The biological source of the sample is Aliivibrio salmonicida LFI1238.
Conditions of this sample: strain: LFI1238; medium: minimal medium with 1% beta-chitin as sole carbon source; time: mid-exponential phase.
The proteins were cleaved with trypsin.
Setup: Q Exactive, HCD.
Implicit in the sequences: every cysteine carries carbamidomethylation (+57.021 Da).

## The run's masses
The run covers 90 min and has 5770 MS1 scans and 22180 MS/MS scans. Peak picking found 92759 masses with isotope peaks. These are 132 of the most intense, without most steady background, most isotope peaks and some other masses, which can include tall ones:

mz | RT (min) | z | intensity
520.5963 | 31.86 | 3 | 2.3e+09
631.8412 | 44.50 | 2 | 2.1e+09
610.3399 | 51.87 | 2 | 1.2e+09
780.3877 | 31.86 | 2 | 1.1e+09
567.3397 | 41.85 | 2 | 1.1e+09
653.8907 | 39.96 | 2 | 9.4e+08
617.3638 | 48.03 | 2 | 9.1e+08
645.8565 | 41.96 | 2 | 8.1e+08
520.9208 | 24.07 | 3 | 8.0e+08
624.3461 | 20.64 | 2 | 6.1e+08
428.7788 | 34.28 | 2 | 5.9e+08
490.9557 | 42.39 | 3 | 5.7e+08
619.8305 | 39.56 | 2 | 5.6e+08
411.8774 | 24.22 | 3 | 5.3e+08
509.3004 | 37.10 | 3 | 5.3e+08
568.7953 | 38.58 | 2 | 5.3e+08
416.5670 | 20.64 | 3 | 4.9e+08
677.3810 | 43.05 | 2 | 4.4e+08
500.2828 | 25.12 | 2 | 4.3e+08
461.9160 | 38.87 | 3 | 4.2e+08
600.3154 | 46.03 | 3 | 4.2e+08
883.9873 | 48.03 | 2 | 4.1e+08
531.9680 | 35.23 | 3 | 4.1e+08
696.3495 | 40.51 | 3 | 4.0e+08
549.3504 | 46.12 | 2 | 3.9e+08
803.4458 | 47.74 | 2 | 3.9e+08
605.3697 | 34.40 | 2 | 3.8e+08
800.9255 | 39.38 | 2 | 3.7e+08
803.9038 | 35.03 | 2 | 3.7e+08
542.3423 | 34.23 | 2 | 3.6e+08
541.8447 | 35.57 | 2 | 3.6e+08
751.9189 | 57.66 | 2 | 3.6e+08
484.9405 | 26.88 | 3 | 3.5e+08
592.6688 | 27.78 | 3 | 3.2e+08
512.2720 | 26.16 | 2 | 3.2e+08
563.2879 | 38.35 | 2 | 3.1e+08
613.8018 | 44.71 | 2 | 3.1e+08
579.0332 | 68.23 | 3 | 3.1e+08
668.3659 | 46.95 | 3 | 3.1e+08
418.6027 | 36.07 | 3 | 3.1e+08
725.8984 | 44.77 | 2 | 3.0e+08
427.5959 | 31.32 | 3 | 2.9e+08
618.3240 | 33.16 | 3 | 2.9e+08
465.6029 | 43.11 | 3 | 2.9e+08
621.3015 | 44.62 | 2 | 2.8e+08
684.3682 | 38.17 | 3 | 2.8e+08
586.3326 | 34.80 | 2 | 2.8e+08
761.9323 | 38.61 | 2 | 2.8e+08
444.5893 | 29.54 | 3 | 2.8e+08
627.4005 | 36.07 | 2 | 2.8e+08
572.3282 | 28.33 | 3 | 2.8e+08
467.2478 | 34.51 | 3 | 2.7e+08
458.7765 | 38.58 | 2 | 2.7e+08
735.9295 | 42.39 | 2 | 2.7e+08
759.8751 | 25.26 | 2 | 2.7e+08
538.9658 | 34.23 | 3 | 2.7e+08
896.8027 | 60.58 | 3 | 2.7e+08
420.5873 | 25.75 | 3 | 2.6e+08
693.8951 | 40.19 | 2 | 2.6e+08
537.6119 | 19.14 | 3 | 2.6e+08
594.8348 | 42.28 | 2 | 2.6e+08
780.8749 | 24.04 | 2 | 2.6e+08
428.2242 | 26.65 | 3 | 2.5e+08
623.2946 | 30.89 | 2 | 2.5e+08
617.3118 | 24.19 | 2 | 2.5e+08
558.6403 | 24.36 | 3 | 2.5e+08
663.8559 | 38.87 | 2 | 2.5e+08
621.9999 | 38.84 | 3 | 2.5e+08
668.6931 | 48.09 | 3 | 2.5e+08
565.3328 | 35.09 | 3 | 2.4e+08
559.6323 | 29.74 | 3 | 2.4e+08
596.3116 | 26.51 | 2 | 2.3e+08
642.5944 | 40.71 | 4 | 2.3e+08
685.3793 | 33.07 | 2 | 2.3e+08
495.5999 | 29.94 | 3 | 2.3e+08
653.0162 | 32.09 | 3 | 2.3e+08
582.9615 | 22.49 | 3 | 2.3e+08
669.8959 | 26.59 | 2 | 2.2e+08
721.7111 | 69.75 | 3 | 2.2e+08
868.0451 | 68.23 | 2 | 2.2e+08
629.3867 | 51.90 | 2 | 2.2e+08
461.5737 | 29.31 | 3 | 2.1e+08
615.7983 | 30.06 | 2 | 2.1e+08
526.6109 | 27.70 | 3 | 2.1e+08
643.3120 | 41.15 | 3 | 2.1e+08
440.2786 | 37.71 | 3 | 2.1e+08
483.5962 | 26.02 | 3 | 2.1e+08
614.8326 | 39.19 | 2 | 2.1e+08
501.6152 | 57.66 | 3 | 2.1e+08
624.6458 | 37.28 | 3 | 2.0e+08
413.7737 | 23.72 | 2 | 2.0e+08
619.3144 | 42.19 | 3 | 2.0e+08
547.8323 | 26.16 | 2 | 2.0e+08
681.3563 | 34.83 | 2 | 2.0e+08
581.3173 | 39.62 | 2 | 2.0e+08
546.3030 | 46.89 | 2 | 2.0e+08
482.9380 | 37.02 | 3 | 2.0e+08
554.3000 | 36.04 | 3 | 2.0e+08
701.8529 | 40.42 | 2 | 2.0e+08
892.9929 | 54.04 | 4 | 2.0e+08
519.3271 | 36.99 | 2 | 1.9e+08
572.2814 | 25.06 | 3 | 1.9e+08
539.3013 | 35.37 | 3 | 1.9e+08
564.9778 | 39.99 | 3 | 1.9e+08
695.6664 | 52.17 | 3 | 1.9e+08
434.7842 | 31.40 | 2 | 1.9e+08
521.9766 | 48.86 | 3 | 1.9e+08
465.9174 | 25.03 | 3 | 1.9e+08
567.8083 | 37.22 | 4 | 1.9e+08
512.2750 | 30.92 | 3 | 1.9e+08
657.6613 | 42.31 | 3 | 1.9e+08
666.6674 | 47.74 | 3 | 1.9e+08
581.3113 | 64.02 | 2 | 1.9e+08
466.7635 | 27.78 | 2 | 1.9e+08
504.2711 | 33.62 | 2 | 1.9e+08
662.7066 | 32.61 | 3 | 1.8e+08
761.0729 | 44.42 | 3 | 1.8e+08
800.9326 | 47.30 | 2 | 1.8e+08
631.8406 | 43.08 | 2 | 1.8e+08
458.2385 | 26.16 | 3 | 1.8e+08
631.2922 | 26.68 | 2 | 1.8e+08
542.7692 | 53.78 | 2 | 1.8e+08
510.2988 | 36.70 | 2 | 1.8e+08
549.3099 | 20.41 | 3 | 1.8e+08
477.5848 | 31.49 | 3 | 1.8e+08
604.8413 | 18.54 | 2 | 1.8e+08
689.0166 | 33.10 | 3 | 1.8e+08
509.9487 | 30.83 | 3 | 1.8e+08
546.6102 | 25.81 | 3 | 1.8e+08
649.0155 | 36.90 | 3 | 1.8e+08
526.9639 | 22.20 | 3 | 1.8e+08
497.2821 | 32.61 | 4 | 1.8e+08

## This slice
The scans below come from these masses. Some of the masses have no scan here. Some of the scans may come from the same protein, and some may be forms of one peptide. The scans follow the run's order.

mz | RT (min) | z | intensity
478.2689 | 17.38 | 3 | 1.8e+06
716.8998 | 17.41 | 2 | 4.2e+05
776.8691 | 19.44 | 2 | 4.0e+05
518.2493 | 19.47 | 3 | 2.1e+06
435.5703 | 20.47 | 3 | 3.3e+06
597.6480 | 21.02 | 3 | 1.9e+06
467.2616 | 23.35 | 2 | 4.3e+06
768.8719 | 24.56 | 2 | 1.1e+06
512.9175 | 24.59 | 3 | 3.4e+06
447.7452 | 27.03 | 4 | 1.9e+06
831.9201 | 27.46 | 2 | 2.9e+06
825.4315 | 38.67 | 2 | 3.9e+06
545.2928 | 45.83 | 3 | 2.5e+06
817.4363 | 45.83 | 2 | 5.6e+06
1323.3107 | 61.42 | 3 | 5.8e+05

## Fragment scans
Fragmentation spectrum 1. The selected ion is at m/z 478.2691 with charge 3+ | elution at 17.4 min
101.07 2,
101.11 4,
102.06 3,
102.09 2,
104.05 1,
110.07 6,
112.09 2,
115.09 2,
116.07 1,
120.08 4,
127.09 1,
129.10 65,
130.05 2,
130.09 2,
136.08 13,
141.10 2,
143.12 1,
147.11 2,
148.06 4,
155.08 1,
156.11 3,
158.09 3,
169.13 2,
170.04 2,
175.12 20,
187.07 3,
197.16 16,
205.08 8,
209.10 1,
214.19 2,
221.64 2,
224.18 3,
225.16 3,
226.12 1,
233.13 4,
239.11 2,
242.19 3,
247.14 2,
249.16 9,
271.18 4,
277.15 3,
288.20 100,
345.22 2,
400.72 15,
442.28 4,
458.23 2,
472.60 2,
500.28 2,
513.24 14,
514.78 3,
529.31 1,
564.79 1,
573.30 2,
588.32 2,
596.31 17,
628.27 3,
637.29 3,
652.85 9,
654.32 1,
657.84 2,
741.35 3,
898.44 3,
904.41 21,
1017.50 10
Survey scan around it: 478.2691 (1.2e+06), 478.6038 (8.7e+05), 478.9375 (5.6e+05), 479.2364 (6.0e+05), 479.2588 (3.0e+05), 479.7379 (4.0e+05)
Peptide: KIYIDGSRPDIR (prob. 99%)
From: Phosphomethylpyrimidine synthase (thiC, B6EGV1)
What each peak is:
101.07 2 (?),
101.11 4 (a1),
102.06 3 (?),
102.09 2 (?),
104.05 1 (?),
110.07 6 (?),
112.09 2 (Imm-R-NH3),
115.09 2 (?),
116.07 1 (?),
120.08 4 (?),
127.09 1 (?),
129.10 65 (?),
130.05 2 (?),
130.09 2 (?),
136.08 13 (Imm-Y),
141.10 2 (?),
143.12 1 (?),
147.11 2 (?),
148.06 4 (?),
155.08 1 (?),
156.11 3 (?),
158.09 3 (y1-NH3),
169.13 2 (?),
170.04 2 (?),
175.12 20 (y1),
187.07 3 (?),
197.16 16 (?),
205.08 8 (?),
209.10 1 (?),
214.19 2 (a2),
221.64 2 (?),
224.18 3 (b2-H2O),
225.16 3 (b2-NH3),
226.12 1 (?),
233.13 4 (?),
239.11 2 (?),
242.19 3 (b2),
247.14 2 (?),
249.16 9 (internal IY-CO),
271.18 4 (y2-NH3),
277.15 3 (internal IY),
288.20 100 (y2),
345.22 2 (?),
400.72 15 (y7 2+),
442.28 4 (?),
458.23 2 (y8 2+),
472.60 2 (parent-NH3 3+),
500.28 2 (y4),
513.24 14 (?),
514.78 3 (y9 2+),
529.31 1 (?),
564.79 1 (b10-NH3 2+),
573.30 2 (b10 2+),
588.32 2 (?),
596.31 17 (y10 2+),
628.27 3 (?),
637.29 3 (?),
652.85 9 (y11 2+),
654.32 1 (?),
657.84 2 (?),
741.35 3 (?),
898.44 3 (y8-NH3),
904.41 21 (?),
1017.50 10 (?)

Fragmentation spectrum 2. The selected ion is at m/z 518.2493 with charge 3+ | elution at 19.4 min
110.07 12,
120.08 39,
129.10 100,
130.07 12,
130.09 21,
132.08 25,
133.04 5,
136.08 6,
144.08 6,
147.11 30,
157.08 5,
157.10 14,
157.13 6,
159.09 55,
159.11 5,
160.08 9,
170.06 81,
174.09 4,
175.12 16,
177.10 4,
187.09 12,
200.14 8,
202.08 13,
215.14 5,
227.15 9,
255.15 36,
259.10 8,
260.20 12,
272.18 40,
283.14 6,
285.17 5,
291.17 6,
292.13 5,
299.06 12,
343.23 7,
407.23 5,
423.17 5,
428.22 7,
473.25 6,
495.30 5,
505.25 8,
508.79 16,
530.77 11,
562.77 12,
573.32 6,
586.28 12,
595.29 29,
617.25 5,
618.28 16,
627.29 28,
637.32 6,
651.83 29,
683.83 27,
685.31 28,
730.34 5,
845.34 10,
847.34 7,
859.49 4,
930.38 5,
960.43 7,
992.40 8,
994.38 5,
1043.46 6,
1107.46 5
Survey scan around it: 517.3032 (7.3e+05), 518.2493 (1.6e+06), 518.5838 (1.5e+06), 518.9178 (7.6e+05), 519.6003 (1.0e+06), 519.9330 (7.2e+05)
Peptide: WIEDRTDTEM(ox)LK (prob. 99%)
From: Phosphomethylpyrimidine synthase (thiC, B6EGV1)
What each peak is:
110.07 12 (?),
120.08 39 (?),
129.10 100 (y1-H2O),
130.07 12 (?),
130.09 21 (y1-NH3),
132.08 25 (?),
133.04 5 (?),
136.08 6 (?),
144.08 6 (?),
147.11 30 (y1),
157.08 5 (?),
157.10 14 (?),
157.13 6 (?),
159.09 55 (Imm-W),
159.11 5 (?),
160.08 9 (?),
170.06 81 (?),
174.09 4 (?),
175.12 16 (?),
177.10 4 (?),
187.09 12 (?),
200.14 8 (?),
202.08 13 (?),
215.14 5 (?),
227.15 9 (?),
255.15 36 (?),
259.10 8 (?),
260.20 12 (y2),
272.18 40 (a2),
283.14 6 (?),
285.17 5 (?),
291.17 6 (?),
292.13 5 (?),
299.06 12 (?),
343.23 7 (y3-CH4SO),
407.23 5 (y3),
423.17 5 (?),
428.22 7 (?),
473.25 6 (y8-CH4SO 2+),
495.30 5 (?),
505.25 8 (y8 2+),
508.79 16 (?),
530.77 11 (y9-CH4SO 2+),
562.77 12 (y9 2+),
573.32 6 (y5-CH4SO),
586.28 12 (?),
595.29 29 (y10-CH4SO 2+),
617.25 5 (?),
618.28 16 (y10-H2O 2+),
627.29 28 (y10 2+),
637.32 6 (y5),
651.83 29 (y11-CH4SO 2+),
683.83 27 (y11 2+),
685.31 28 (?),
730.34 5 (?),
845.34 10 (?),
847.34 7 (?),
859.49 4 (?),
930.38 5 (?),
960.43 7 (?),
992.40 8 (?),
994.38 5 (?),
1043.46 6 (?),
1107.46 5 (?)
Likely co-fragmented peptide: GVNSGFFCPCHGSK (3+, m/z 518.56): b2 at 157.10; y3 at 291.17; y4 at 428.22; y6 at 685.31; y7 at 845.34; y8 at 992.40

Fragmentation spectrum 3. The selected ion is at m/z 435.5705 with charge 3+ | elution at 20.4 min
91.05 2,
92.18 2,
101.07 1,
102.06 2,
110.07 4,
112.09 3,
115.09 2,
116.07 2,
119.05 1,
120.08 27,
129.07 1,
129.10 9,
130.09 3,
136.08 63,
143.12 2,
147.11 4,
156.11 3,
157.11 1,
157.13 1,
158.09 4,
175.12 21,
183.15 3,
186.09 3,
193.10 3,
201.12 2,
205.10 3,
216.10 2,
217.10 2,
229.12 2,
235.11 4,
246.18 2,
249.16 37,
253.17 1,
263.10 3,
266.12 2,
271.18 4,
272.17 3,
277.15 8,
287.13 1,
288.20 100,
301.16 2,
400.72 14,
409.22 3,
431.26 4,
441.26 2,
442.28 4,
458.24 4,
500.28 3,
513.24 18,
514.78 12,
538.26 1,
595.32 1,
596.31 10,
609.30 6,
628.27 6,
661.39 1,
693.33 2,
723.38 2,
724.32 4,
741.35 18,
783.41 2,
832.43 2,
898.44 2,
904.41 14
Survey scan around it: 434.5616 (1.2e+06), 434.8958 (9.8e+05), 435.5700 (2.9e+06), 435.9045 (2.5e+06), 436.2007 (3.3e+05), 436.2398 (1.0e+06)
Compared with scan 1, the neutral mass is about 128.10 Da lighter. The peaks in common include that scan's y1, y2, y4, y7 2+, y8 2+, y9 2+ and y10 2+.
Peptide: IYIDGSRPDIR (prob. 99%)
From: Phosphomethylpyrimidine synthase (thiC, B6EGV1)
What each peak is:
91.05 2 (?),
92.18 2 (?),
101.07 1 (?),
102.06 2 (?),
110.07 4 (?),
112.09 3 (Imm-R-NH3),
115.09 2 (?),
116.07 2 (?),
119.05 1 (?),
120.08 27 (?),
129.07 1 (?),
129.10 9 (?),
130.09 3 (?),
136.08 63 (Imm-Y),
143.12 2 (?),
147.11 4 (?),
156.11 3 (?),
157.11 1 (y1-H2O),
157.13 1 (?),
158.09 4 (y1-NH3),
175.12 21 (y1),
183.15 3 (?),
186.09 3 (?),
193.10 3 (?),
201.12 2 (internal ID-CO),
205.10 3 (?),
216.10 2 (?),
217.10 2 (?),
229.12 2 (internal ID),
235.11 4 (?),
246.18 2 (?),
249.16 37 (a2),
253.17 1 (?),
263.10 3 (?),
266.12 2 (?),
271.18 4 (y2-NH3),
272.17 3 (?),
277.15 8 (b2),
287.13 1 (?),
288.20 100 (y2),
301.16 2 (internal GSR),
400.72 14 (y7 2+),
409.22 3 (?),
431.26 4 (?),
441.26 2 (?),
442.28 4 (?),
458.24 4 (y8 2+),
500.28 3 (y4),
513.24 18 (?),
514.78 12 (y9 2+),
538.26 1 (?),
595.32 1 (?),
596.31 10 (y10 2+),
609.30 6 (?),
628.27 6 (?),
661.39 1 (?),
693.33 2 (?),
723.38 2 (?),
724.32 4 (?),
741.35 18 (?),
783.41 2 (y7-NH3),
832.43 2 (?),
898.44 2 (y8-NH3),
904.41 14 (?)

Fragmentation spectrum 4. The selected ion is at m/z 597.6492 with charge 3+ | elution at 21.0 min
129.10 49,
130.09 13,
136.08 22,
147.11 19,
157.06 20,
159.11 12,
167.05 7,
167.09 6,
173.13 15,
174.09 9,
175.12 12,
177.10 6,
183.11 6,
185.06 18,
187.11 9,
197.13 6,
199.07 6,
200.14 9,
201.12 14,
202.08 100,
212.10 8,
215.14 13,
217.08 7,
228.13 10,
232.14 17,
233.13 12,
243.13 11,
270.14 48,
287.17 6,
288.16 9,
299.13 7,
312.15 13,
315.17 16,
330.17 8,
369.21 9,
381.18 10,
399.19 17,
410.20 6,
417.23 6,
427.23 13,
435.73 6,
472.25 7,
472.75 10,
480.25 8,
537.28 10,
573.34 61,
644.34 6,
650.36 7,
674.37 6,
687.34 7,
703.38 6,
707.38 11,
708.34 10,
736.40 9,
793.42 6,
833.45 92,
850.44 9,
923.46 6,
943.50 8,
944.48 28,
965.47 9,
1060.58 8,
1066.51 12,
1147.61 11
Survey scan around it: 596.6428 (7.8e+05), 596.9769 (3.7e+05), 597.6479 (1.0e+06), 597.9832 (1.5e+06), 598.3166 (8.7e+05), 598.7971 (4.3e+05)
Peptide: SNIESLSVQPYPNSKK (prob. 99%)
From: Phosphomethylpyrimidine synthase (thiC, B6EGV1)
What each peak is:
129.10 49 (y1-H2O),
130.09 13 (y1-NH3),
136.08 22 (Imm-Y),
147.11 19 (y1),
157.06 20 (?),
159.11 12 (internal SV-CO),
167.05 7 (?),
167.09 6 (?),
173.13 15 (internal SL-CO),
174.09 9 (a2),
175.12 12 (?),
177.10 6 (?),
183.11 6 (internal SL-H2O),
185.06 18 (b2-NH3),
187.11 9 (internal SV),
197.13 6 (?),
199.07 6 (internal ES-H2O),
200.14 9 (internal NI-CO),
201.12 14 (internal SL),
202.08 100 (b2),
212.10 8 (internal PN),
215.14 13 (internal IE-CO),
217.08 7 (internal ES),
228.13 10 (internal NI),
232.14 17 (?),
233.13 12 (?),
243.13 11 (internal IE),
270.14 48 (internal SLS-H2O),
287.17 6 (y5 2+),
288.16 9 (internal SLS),
299.13 7 (internal PNS),
312.15 13 (internal IES-H2O),
315.17 16 (b3),
330.17 8 (internal IES),
369.21 9 (?),
381.18 10 (?),
399.19 17 (?),
410.20 6 (?),
417.23 6 (y7 2+),
427.23 13 (internal PNSK),
435.73 6 (?),
472.25 7 (y8-H2O 2+),
472.75 10 (y8-NH3 2+),
480.25 8 (?),
537.28 10 (?),
573.34 61 (y5),
644.34 6 (?),
650.36 7 (?),
674.37 6 (y12 2+),
687.34 7 (internal PYPNSK),
703.38 6 (?),
707.38 11 (?),
708.34 10 (?),
736.40 9 (y6),
793.42 6 (?),
833.45 92 (y7),
850.44 9 (?),
923.46 6 (?),
943.50 8 (y8-H2O),
944.48 28 (y8-NH3),
965.47 9 (?),
1060.58 8 (y9),
1066.51 12 (?),
1147.61 11 (y10)
Likely co-fragmented peptide: KTDFTAALDGR (2+, m/z 597.81): y1 at 175.12; y2 at 232.14; y7 at 703.38; y8 at 850.44; y9 at 965.47; y10 at 1066.51

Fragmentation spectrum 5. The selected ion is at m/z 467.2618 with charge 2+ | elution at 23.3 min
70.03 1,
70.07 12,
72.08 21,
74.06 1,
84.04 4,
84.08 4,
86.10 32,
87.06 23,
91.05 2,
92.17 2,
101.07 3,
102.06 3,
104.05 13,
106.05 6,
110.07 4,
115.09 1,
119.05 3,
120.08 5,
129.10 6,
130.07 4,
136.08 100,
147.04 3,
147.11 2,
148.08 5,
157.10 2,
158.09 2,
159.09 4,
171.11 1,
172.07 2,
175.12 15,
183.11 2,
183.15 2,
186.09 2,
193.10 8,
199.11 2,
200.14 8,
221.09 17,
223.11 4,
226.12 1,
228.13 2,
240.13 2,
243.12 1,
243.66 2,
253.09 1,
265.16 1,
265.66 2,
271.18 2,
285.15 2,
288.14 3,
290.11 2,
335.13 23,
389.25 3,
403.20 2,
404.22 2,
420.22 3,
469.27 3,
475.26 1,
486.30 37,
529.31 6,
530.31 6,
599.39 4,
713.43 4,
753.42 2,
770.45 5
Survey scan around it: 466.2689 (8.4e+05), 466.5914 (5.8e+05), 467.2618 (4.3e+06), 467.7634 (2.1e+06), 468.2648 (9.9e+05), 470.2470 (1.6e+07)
Peptide: YGNLPTIR (prob. 99%)
From: Phosphomethylpyrimidine synthase (thiC, B6EGV1)
What each peak is:
70.03 1 (?),
70.07 12 (Imm-P),
72.08 21 (?),
74.06 1 (Imm-T),
84.04 4 (?),
84.08 4 (?),
86.10 32 (Imm-L/I),
87.06 23 (Imm-N),
91.05 2 (?),
92.17 2 (?),
101.07 3 (?),
102.06 3 (?),
104.05 13 (?),
106.05 6 (?),
110.07 4 (?),
115.09 1 (?),
119.05 3 (?),
120.08 5 (?),
129.10 6 (?),
130.07 4 (?),
136.08 100 (Imm-Y),
147.04 3 (?),
147.11 2 (?),
148.08 5 (?),
157.10 2 (?),
158.09 2 (y1-NH3),
159.09 4 (?),
171.11 1 (internal PT-CO),
172.07 2 (internal GN),
175.12 15 (y1),
183.11 2 (?),
183.15 2 (?),
186.09 2 (?),
193.10 8 (a2),
199.11 2 (internal PT),
200.14 8 (internal NL-CO),
221.09 17 (b2),
223.11 4 (?),
226.12 1 (?),
228.13 2 (internal NL),
240.13 2 (?),
243.12 1 (?),
243.66 2 (y4 2+),
253.09 1 (?),
265.16 1 (?),
265.66 2 (?),
271.18 2 (y2-NH3),
285.15 2 (internal GNL),
288.14 3 (?),
290.11 2 (?),
335.13 23 (b3),
389.25 3 (y3),
403.20 2 (?),
404.22 2 (?),
420.22 3 (?),
469.27 3 (y4-NH3),
475.26 1 (?),
486.30 37 (y4),
529.31 6 (?),
530.31 6 (?),
599.39 4 (y5),
713.43 4 (y6),
753.42 2 (y7-NH3),
770.45 5 (y7)

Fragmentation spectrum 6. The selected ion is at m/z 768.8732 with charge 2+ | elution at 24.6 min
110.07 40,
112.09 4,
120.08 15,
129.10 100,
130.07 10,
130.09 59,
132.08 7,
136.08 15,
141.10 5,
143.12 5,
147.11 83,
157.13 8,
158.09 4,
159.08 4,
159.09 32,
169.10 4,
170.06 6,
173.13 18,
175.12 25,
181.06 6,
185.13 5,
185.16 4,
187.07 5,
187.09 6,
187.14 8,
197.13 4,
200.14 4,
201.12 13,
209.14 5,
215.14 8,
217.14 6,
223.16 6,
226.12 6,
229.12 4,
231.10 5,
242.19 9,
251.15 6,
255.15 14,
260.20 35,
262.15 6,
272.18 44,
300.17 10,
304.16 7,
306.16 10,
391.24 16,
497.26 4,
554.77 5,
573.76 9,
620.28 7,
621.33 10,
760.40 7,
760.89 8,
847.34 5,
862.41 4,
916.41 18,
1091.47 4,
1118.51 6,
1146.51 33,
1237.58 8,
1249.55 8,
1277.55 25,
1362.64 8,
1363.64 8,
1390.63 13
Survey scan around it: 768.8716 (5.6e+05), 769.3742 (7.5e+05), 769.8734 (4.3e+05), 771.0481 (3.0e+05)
Compared with scan 2, this peptide measures about 15.99 Da lighter. The peaks in common include that scan's y1 and y2. Moved by the same mass, divided by the ion's charge: scan 2's y3 to 391.24, y5 to 621.33, y8 2+ to 497.26, y9 2+ to 554.77.
Peptide: WIEDRTDTEMLK (prob. 99%)
From: Phosphomethylpyrimidine synthase (thiC, B6EGV1)
What each peak is:
110.07 40 (?),
112.09 4 (Imm-R-NH3),
120.08 15 (?),
129.10 100 (y1-H2O),
130.07 10 (?),
130.09 59 (y1-NH3),
132.08 7 (?),
136.08 15 (?),
141.10 5 (?),
143.12 5 (?),
147.11 83 (y1),
157.13 8 (?),
158.09 4 (?),
159.08 4 (?),
159.09 32 (Imm-W),
169.10 4 (?),
170.06 6 (?),
173.13 18 (?),
175.12 25 (?),
181.06 6 (?),
185.13 5 (?),
185.16 4 (?),
187.07 5 (?),
187.09 6 (?),
187.14 8 (?),
197.13 4 (?),
200.14 4 (?),
201.12 13 (?),
209.14 5 (?),
215.14 8 (?),
217.14 6 (?),
223.16 6 (?),
226.12 6 (?),
229.12 4 (?),
231.10 5 (internal TE),
242.19 9 (y2-H2O),
251.15 6 (?),
255.15 14 (?),
260.20 35 (y2),
262.15 6 (?),
272.18 44 (a2),
300.17 10 (b2),
304.16 7 (?),
306.16 10 (?),
391.24 16 (y3),
497.26 4 (y8 2+),
554.77 5 (y9 2+),
573.76 9 (b9 2+),
620.28 7 (?),
621.33 10 (y5),
760.40 7 (?),
760.89 8 (?),
847.34 5 (?),
862.41 4 (?),
916.41 18 (b7),
1091.47 4 (?),
1118.51 6 (a9),
1146.51 33 (b9),
1237.58 8 (y10),
1249.55 8 (a10),
1277.55 25 (b10),
1362.64 8 (a11),
1363.64 8 (a11 iso1),
1390.63 13 (b11)

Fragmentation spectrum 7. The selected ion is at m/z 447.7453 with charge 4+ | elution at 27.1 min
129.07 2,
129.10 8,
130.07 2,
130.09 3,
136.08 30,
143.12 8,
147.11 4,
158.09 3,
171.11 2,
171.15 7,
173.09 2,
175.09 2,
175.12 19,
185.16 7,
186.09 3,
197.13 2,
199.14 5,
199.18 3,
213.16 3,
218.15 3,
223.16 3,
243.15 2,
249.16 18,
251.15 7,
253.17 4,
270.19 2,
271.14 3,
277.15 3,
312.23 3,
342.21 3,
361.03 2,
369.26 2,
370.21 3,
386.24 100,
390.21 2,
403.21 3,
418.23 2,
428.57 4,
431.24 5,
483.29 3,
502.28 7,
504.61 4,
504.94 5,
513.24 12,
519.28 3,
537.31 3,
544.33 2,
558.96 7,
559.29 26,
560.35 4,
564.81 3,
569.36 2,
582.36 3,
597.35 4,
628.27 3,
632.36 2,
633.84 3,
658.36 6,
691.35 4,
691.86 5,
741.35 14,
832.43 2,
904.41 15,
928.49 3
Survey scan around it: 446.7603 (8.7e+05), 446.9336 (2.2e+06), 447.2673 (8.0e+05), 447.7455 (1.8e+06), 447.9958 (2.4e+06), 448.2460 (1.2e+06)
Peptide: IYIDGSRPDIRVPMR (prob. 98%)
From: Phosphomethylpyrimidine synthase (thiC, B6EGV1)
What each peak is:
129.07 2 (?),
129.10 8 (?),
130.07 2 (?),
130.09 3 (?),
136.08 30 (Imm-Y),
143.12 8 (?),
147.11 4 (?),
158.09 3 (y1-NH3),
171.11 2 (?),
171.15 7 (?),
173.09 2 (?),
175.09 2 (?),
175.12 19 (y1),
185.16 7 (?),
186.09 3 (?),
197.13 2 (internal VP),
199.14 5 (?),
199.18 3 (?),
213.16 3 (?),
218.15 3 (?),
223.16 3 (?),
243.15 2 (?),
249.16 18 (a2),
251.15 7 (?),
253.17 4 (?),
270.19 2 (internal IR),
271.14 3 (?),
277.15 3 (b2),
312.23 3 (?),
342.21 3 (?),
361.03 2 (?),
369.26 2 (internal IRV),
370.21 3 (?),
386.24 100 (y6 2+),
390.21 2 (?),
403.21 3 (y3),
418.23 2 (?),
428.57 4 (y11 3+),
431.24 5 (?),
483.29 3 (?),
502.28 7 (y4),
504.61 4 (y13 3+),
504.94 5 (y13 3+ iso1),
513.24 12 (?),
519.28 3 (?),
537.31 3 (?),
544.33 2 (?),
558.96 7 (y14 3+),
559.29 26 (?),
560.35 4 (?),
564.81 3 (?),
569.36 2 (?),
582.36 3 (?),
597.35 4 (?),
628.27 3 (?),
632.36 2 (?),
633.84 3 (y11-NH3 2+),
658.36 6 (?),
691.35 4 (y12-NH3 2+),
691.86 5 (y12-NH3 2+ iso1),
741.35 14 (?),
832.43 2 (?),
904.41 15 (?),
928.49 3 (?)
Likely co-fragmented peptide: VVIVGGGVVGANAAR (3+, m/z 446.93): b2 at 199.14; b3 at 312.23; y4 at 431.24; y6 at 559.29; b7 at 582.36; y7 at 658.36; y11 at 928.49

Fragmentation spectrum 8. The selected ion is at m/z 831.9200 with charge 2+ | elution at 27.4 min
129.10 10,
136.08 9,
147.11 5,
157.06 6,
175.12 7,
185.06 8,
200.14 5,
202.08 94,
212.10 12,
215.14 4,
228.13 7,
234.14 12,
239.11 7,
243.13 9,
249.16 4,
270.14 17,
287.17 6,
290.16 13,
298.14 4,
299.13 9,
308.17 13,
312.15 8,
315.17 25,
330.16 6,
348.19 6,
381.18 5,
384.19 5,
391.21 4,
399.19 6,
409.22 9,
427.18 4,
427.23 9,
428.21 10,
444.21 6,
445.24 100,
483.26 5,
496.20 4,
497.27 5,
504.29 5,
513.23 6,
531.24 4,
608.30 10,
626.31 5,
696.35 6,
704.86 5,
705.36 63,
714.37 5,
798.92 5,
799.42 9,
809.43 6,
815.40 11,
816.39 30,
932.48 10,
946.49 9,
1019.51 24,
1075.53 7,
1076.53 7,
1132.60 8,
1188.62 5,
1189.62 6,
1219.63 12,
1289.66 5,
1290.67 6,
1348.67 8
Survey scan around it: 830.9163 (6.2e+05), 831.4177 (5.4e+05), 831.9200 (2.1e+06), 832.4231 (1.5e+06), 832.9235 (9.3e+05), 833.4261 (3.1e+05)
Compared with scan 4, the neutral mass is about 128.10 Da lighter. The peaks in common include that scan's b2, b3 and y1. Moved by the same mass: that scan's y5 to 445.24 (y4 here), y6 to 608.30 (y5 here), y7 to 705.36 (y6 here), y9 to 932.48 (y8 here), y10 to 1019.51 (y9 here).
Peptide: SNIESLSVQPYPNSK (prob. 99%)
From: Phosphomethylpyrimidine synthase (thiC, B6EGV1)
What each peak is:
129.10 10 (y1-H2O),
136.08 9 (Imm-Y),
147.11 5 (y1),
157.06 6 (?),
175.12 7 (?),
185.06 8 (b2-NH3),
200.14 5 (internal NI-CO),
202.08 94 (b2),
212.10 12 (internal PN),
215.14 4 (internal IE-CO),
228.13 7 (internal NI),
234.14 12 (y2),
239.11 7 (?),
243.13 9 (internal IE),
249.16 4 (?),
270.14 17 (?),
287.17 6 (a3),
290.16 13 (?),
298.14 4 (b3-NH3),
299.13 9 (internal PNS),
308.17 13 (?),
312.15 8 (internal IES-H2O),
315.17 25 (b3),
330.16 6 (internal IES),
348.19 6 (y3),
381.18 5 (?),
384.19 5 (?),
391.21 4 (?),
399.19 6 (?),
409.22 9 (?),
427.18 4 (b4-NH3),
427.23 9 (y4-H2O),
428.21 10 (y4-NH3),
444.21 6 (b4),
445.24 100 (y4),
483.26 5 (?),
496.20 4 (?),
497.27 5 (?),
504.29 5 (?),
513.23 6 (b5-H2O),
531.24 4 (b5),
608.30 10 (y5),
626.31 5 (b6-H2O),
696.35 6 (?),
704.86 5 (?),
705.36 63 (y6),
714.37 5 (?),
798.92 5 (?),
799.42 9 (?),
809.43 6 (?),
815.40 11 (y7-H2O),
816.39 30 (y7-NH3),
932.48 10 (y8),
946.49 9 (?),
1019.51 24 (y9),
1075.53 7 (?),
1076.53 7 (?),
1132.60 8 (y10),
1188.62 5 (?),
1189.62 6 (?),
1219.63 12 (y11),
1289.66 5 (?),
1290.67 6 (?),
1348.67 8 (y12)

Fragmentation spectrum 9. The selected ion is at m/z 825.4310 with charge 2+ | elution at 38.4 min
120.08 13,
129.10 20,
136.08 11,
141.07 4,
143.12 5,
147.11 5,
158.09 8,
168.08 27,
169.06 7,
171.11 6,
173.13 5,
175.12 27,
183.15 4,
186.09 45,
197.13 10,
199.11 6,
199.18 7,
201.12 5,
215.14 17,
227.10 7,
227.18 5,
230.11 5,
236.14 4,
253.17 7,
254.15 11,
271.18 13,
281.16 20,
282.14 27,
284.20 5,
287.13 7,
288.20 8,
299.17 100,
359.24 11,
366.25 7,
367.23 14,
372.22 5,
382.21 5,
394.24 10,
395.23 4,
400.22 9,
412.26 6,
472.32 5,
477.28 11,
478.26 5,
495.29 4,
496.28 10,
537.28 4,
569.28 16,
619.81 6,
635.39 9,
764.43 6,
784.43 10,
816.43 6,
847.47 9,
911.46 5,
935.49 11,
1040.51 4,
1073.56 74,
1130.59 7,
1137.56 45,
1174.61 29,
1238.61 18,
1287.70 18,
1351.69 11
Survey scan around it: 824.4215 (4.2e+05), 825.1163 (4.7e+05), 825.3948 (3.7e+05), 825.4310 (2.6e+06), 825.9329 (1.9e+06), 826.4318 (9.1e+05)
Peptide: QGIITPEM(ox)EYIAIR (prob. 99%)
From: Phosphomethylpyrimidine synthase (thiC, B6EGV1)
What each peak is:
120.08 13 (?),
129.10 20 (?),
136.08 11 (Imm-Y),
141.07 4 (?),
143.12 5 (internal GI-CO),
147.11 5 (?),
158.09 8 (a2),
168.08 27 (b2-H2O),
169.06 7 (b2-NH3),
171.11 6 (internal GI),
173.13 5 (?),
175.12 27 (y1),
183.15 4 (?),
186.09 45 (b2),
197.13 10 (internal IT-H2O),
199.11 6 (internal TP),
199.18 7 (internal II-CO),
201.12 5 (?),
215.14 17 (internal IT),
227.10 7 (internal PE),
227.18 5 (internal II),
230.11 5 (?),
236.14 4 (?),
253.17 7 (?),
254.15 11 (?),
271.18 13 (a3),
281.16 20 (b3-H2O),
282.14 27 (b3-NH3),
284.20 5 (internal GII),
287.13 7 (?),
288.20 8 (y2),
299.17 100 (b3),
359.24 11 (y3),
366.25 7 (?),
367.23 14 (?),
372.22 5 (?),
382.21 5 (?),
394.24 10 (b4-H2O),
395.23 4 (b4-NH3),
400.22 9 (?),
412.26 6 (b4),
472.32 5 (y4),
477.28 11 (?),
478.26 5 (?),
495.29 4 (b5-H2O),
496.28 10 (b5-NH3),
537.28 4 (y9-CH4SO 2+),
569.28 16 (y9 2+),
619.81 6 (y10 2+),
635.39 9 (y5),
764.43 6 (y6),
784.43 10 (?),
816.43 6 (parent-H2O 2+),
847.47 9 (y7-CH4SO),
911.46 5 (y7),
935.49 11 (?),
1040.51 4 (y8),
1073.56 74 (y9-CH4SO),
1130.59 7 (?),
1137.56 45 (y9),
1174.61 29 (y10-CH4SO),
1238.61 18 (y10),
1287.70 18 (y11-CH4SO),
1351.69 11 (y11)

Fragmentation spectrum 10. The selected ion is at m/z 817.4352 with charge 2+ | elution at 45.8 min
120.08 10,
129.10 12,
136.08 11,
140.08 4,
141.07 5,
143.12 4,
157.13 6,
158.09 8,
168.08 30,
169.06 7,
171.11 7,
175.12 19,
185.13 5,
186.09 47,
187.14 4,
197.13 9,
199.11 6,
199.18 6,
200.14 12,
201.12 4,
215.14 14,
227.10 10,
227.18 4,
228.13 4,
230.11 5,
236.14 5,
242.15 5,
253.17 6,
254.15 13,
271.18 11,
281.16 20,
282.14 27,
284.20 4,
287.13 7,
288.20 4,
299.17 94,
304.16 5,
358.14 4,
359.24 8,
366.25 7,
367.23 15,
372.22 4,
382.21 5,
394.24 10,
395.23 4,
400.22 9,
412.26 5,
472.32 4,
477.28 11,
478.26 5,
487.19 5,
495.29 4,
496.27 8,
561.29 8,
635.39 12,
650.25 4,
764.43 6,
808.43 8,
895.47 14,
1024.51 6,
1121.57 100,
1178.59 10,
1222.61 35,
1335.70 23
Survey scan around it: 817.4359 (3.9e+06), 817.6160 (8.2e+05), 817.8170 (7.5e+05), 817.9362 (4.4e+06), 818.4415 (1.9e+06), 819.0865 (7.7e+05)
Against scan 9, this peptide measures about 15.99 Da lighter. The peaks in common include that scan's b3, b4, y1, y2, y3, y4, y5 and y6. Moved by the same mass, divided by the ion's charge: scan 9's y7 to 895.47, y8 to 1024.51, y9 to 1121.57, y9 2+ to 561.29, y10 to 1222.61.
Peptide: QGIITPEMEYIAIR (prob. 99%)
From: Phosphomethylpyrimidine synthase (thiC, B6EGV1)
What each peak is:
120.08 10 (?),
129.10 12 (?),
136.08 11 (Imm-Y),
140.08 4 (?),
141.07 5 (?),
143.12 4 (internal GI-CO),
157.13 6 (internal IA-CO),
158.09 8 (a2),
168.08 30 (b2-H2O),
169.06 7 (b2-NH3),
171.11 7 (internal GI),
175.12 19 (y1),
185.13 5 (internal IA),
186.09 47 (b2),
187.14 4 (internal IT-CO),
197.13 9 (internal IT-H2O),
199.11 6 (internal TP),
199.18 6 (internal II-CO),
200.14 12 (?),
201.12 4 (?),
215.14 14 (internal IT),
227.10 10 (internal PE),
227.18 4 (internal II),
228.13 4 (?),
230.11 5 (?),
236.14 5 (?),
242.15 5 (?),
253.17 6 (?),
254.15 13 (?),
271.18 11 (a3),
281.16 20 (b3-H2O),
282.14 27 (b3-NH3),
284.20 4 (internal GII),
287.13 7 (?),
288.20 4 (y2),
299.17 94 (b3),
304.16 5 (?),
358.14 4 (internal PEM),
359.24 8 (y3),
366.25 7 (?),
367.23 15 (?),
372.22 4 (?),
382.21 5 (?),
394.24 10 (b4-H2O),
395.23 4 (b4-NH3),
400.22 9 (?),
412.26 5 (b4),
472.32 4 (y4),
477.28 11 (?),
478.26 5 (?),
487.19 5 (internal PEME),
495.29 4 (b5-H2O),
496.27 8 (b5-NH3),
561.29 8 (y9 2+),
635.39 12 (y5),
650.25 4 (internal PEMEY),
764.43 6 (y6),
808.43 8 (parent-H2O 2+),
895.47 14 (y7),
1024.51 6 (y8),
1121.57 100 (y9),
1178.59 10 (?),
1222.61 35 (y10),
1335.70 23 (y11)

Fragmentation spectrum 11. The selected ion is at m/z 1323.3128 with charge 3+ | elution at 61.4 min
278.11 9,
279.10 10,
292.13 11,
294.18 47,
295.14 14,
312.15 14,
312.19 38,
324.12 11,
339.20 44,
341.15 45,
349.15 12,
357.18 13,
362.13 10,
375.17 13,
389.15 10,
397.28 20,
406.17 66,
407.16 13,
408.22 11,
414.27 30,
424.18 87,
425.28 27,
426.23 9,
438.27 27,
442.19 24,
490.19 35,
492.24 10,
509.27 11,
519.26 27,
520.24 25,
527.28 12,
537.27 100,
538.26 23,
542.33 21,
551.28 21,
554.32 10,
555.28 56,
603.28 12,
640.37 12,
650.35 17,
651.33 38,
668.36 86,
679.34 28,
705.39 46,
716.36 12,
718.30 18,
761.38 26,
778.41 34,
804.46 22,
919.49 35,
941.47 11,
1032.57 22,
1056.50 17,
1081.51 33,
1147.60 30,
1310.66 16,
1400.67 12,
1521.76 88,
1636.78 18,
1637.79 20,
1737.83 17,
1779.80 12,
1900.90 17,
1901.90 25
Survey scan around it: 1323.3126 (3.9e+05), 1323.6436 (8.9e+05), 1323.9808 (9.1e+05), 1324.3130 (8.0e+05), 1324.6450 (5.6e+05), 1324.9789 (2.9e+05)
Peptide: ENPTLIPNEPIQVYDTSGVYTDPNYDIDVYQGLPK (prob. 90%)
From: Phosphomethylpyrimidine synthase (thiC, B6EGV1)
What each peak is:
278.11 9 (internal NY),
279.10 10 (internal YD),
292.13 11 (internal YQ),
294.18 47 (internal PTL-H2O),
295.14 14 (?),
312.15 14 (?),
312.19 38 (internal PTL),
324.12 11 (b3-NH3),
339.20 44 (internal PIQ),
341.15 45 (b3),
349.15 12 (internal YQG),
357.18 13 (?),
362.13 10 (?),
375.17 13 (internal PNY),
389.15 10 (?),
397.28 20 (?),
406.17 66 (?),
407.16 13 (?),
408.22 11 (?),
414.27 30 (y4),
424.18 87 (b4-H2O),
425.28 27 (internal PTLI),
426.23 9 (internal NPTL),
438.27 27 (internal LIPN),
442.19 24 (b4),
490.19 35 (internal DPNY),
492.24 10 (?),
509.27 11 (?),
519.26 27 (?),
520.24 25 (?),
527.28 12 (a5),
537.27 100 (b5-H2O),
538.26 23 (b5-NH3),
542.33 21 (y5),
551.28 21 (internal PNEPI),
554.32 10 (?),
555.28 56 (b5),
603.28 12 (internal PNYDI),
640.37 12 (a6),
650.35 17 (b6-H2O),
651.33 38 (b6-NH3),
668.36 86 (b6),
679.34 28 (internal PNEPIQ),
705.39 46 (y6),
716.36 12 (internal PIQVYD),
718.30 18 (internal PNYDID),
761.38 26 (y13 2+),
778.41 34 (?),
804.46 22 (y7),
919.49 35 (y8),
941.47 11 (?),
1032.57 22 (y9),
1056.50 17 (?),
1081.51 33 (?),
1147.60 30 (y10),
1310.66 16 (y11),
1400.67 12 (?),
1521.76 88 (y13),
1636.78 18 (y14),
1637.79 20 (y14 iso1),
1737.83 17 (y15),
1779.80 12 (?),
1900.90 17 (y16),
1901.90 25 (y16 iso1)

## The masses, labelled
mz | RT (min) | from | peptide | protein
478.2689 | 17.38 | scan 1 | KIYIDGSRPDIR | thiC
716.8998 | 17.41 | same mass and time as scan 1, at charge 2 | KIYIDGSRPDIR | thiC
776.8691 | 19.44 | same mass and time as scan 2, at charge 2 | WIEDRTDTEM(ox)LK | thiC
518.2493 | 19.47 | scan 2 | WIEDRTDTEM(ox)LK | thiC
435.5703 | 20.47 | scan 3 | IYIDGSRPDIR | thiC
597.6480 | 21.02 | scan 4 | SNIESLSVQPYPNSKK | thiC
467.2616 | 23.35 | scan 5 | YGNLPTIR | thiC
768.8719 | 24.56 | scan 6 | WIEDRTDTEMLK | thiC
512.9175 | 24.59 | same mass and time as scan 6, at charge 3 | WIEDRTDTEMLK | thiC
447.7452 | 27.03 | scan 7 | IYIDGSRPDIRVPMR | thiC
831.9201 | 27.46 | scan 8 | SNIESLSVQPYPNSK | thiC
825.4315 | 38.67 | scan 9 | QGIITPEM(ox)EYIAIR | thiC
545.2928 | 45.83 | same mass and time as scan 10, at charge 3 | QGIITPEMEYIAIR | thiC
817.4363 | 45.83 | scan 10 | QGIITPEMEYIAIR | thiC
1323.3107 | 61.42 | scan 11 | ENPTLIPNEPIQVYDTSGVYTDPNYDIDVYQGLPK | thiC

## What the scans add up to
- Scans 1, 2, 3, 4, 5, 6, 7, 8, 9, 10 and 11: 9 peptides of Phosphomethylpyrimidine synthase (thiC, B6EGV1). These scans cover residues 14-44, 58-92, 97-108, 129-136 and 152-165 of its 648 residues.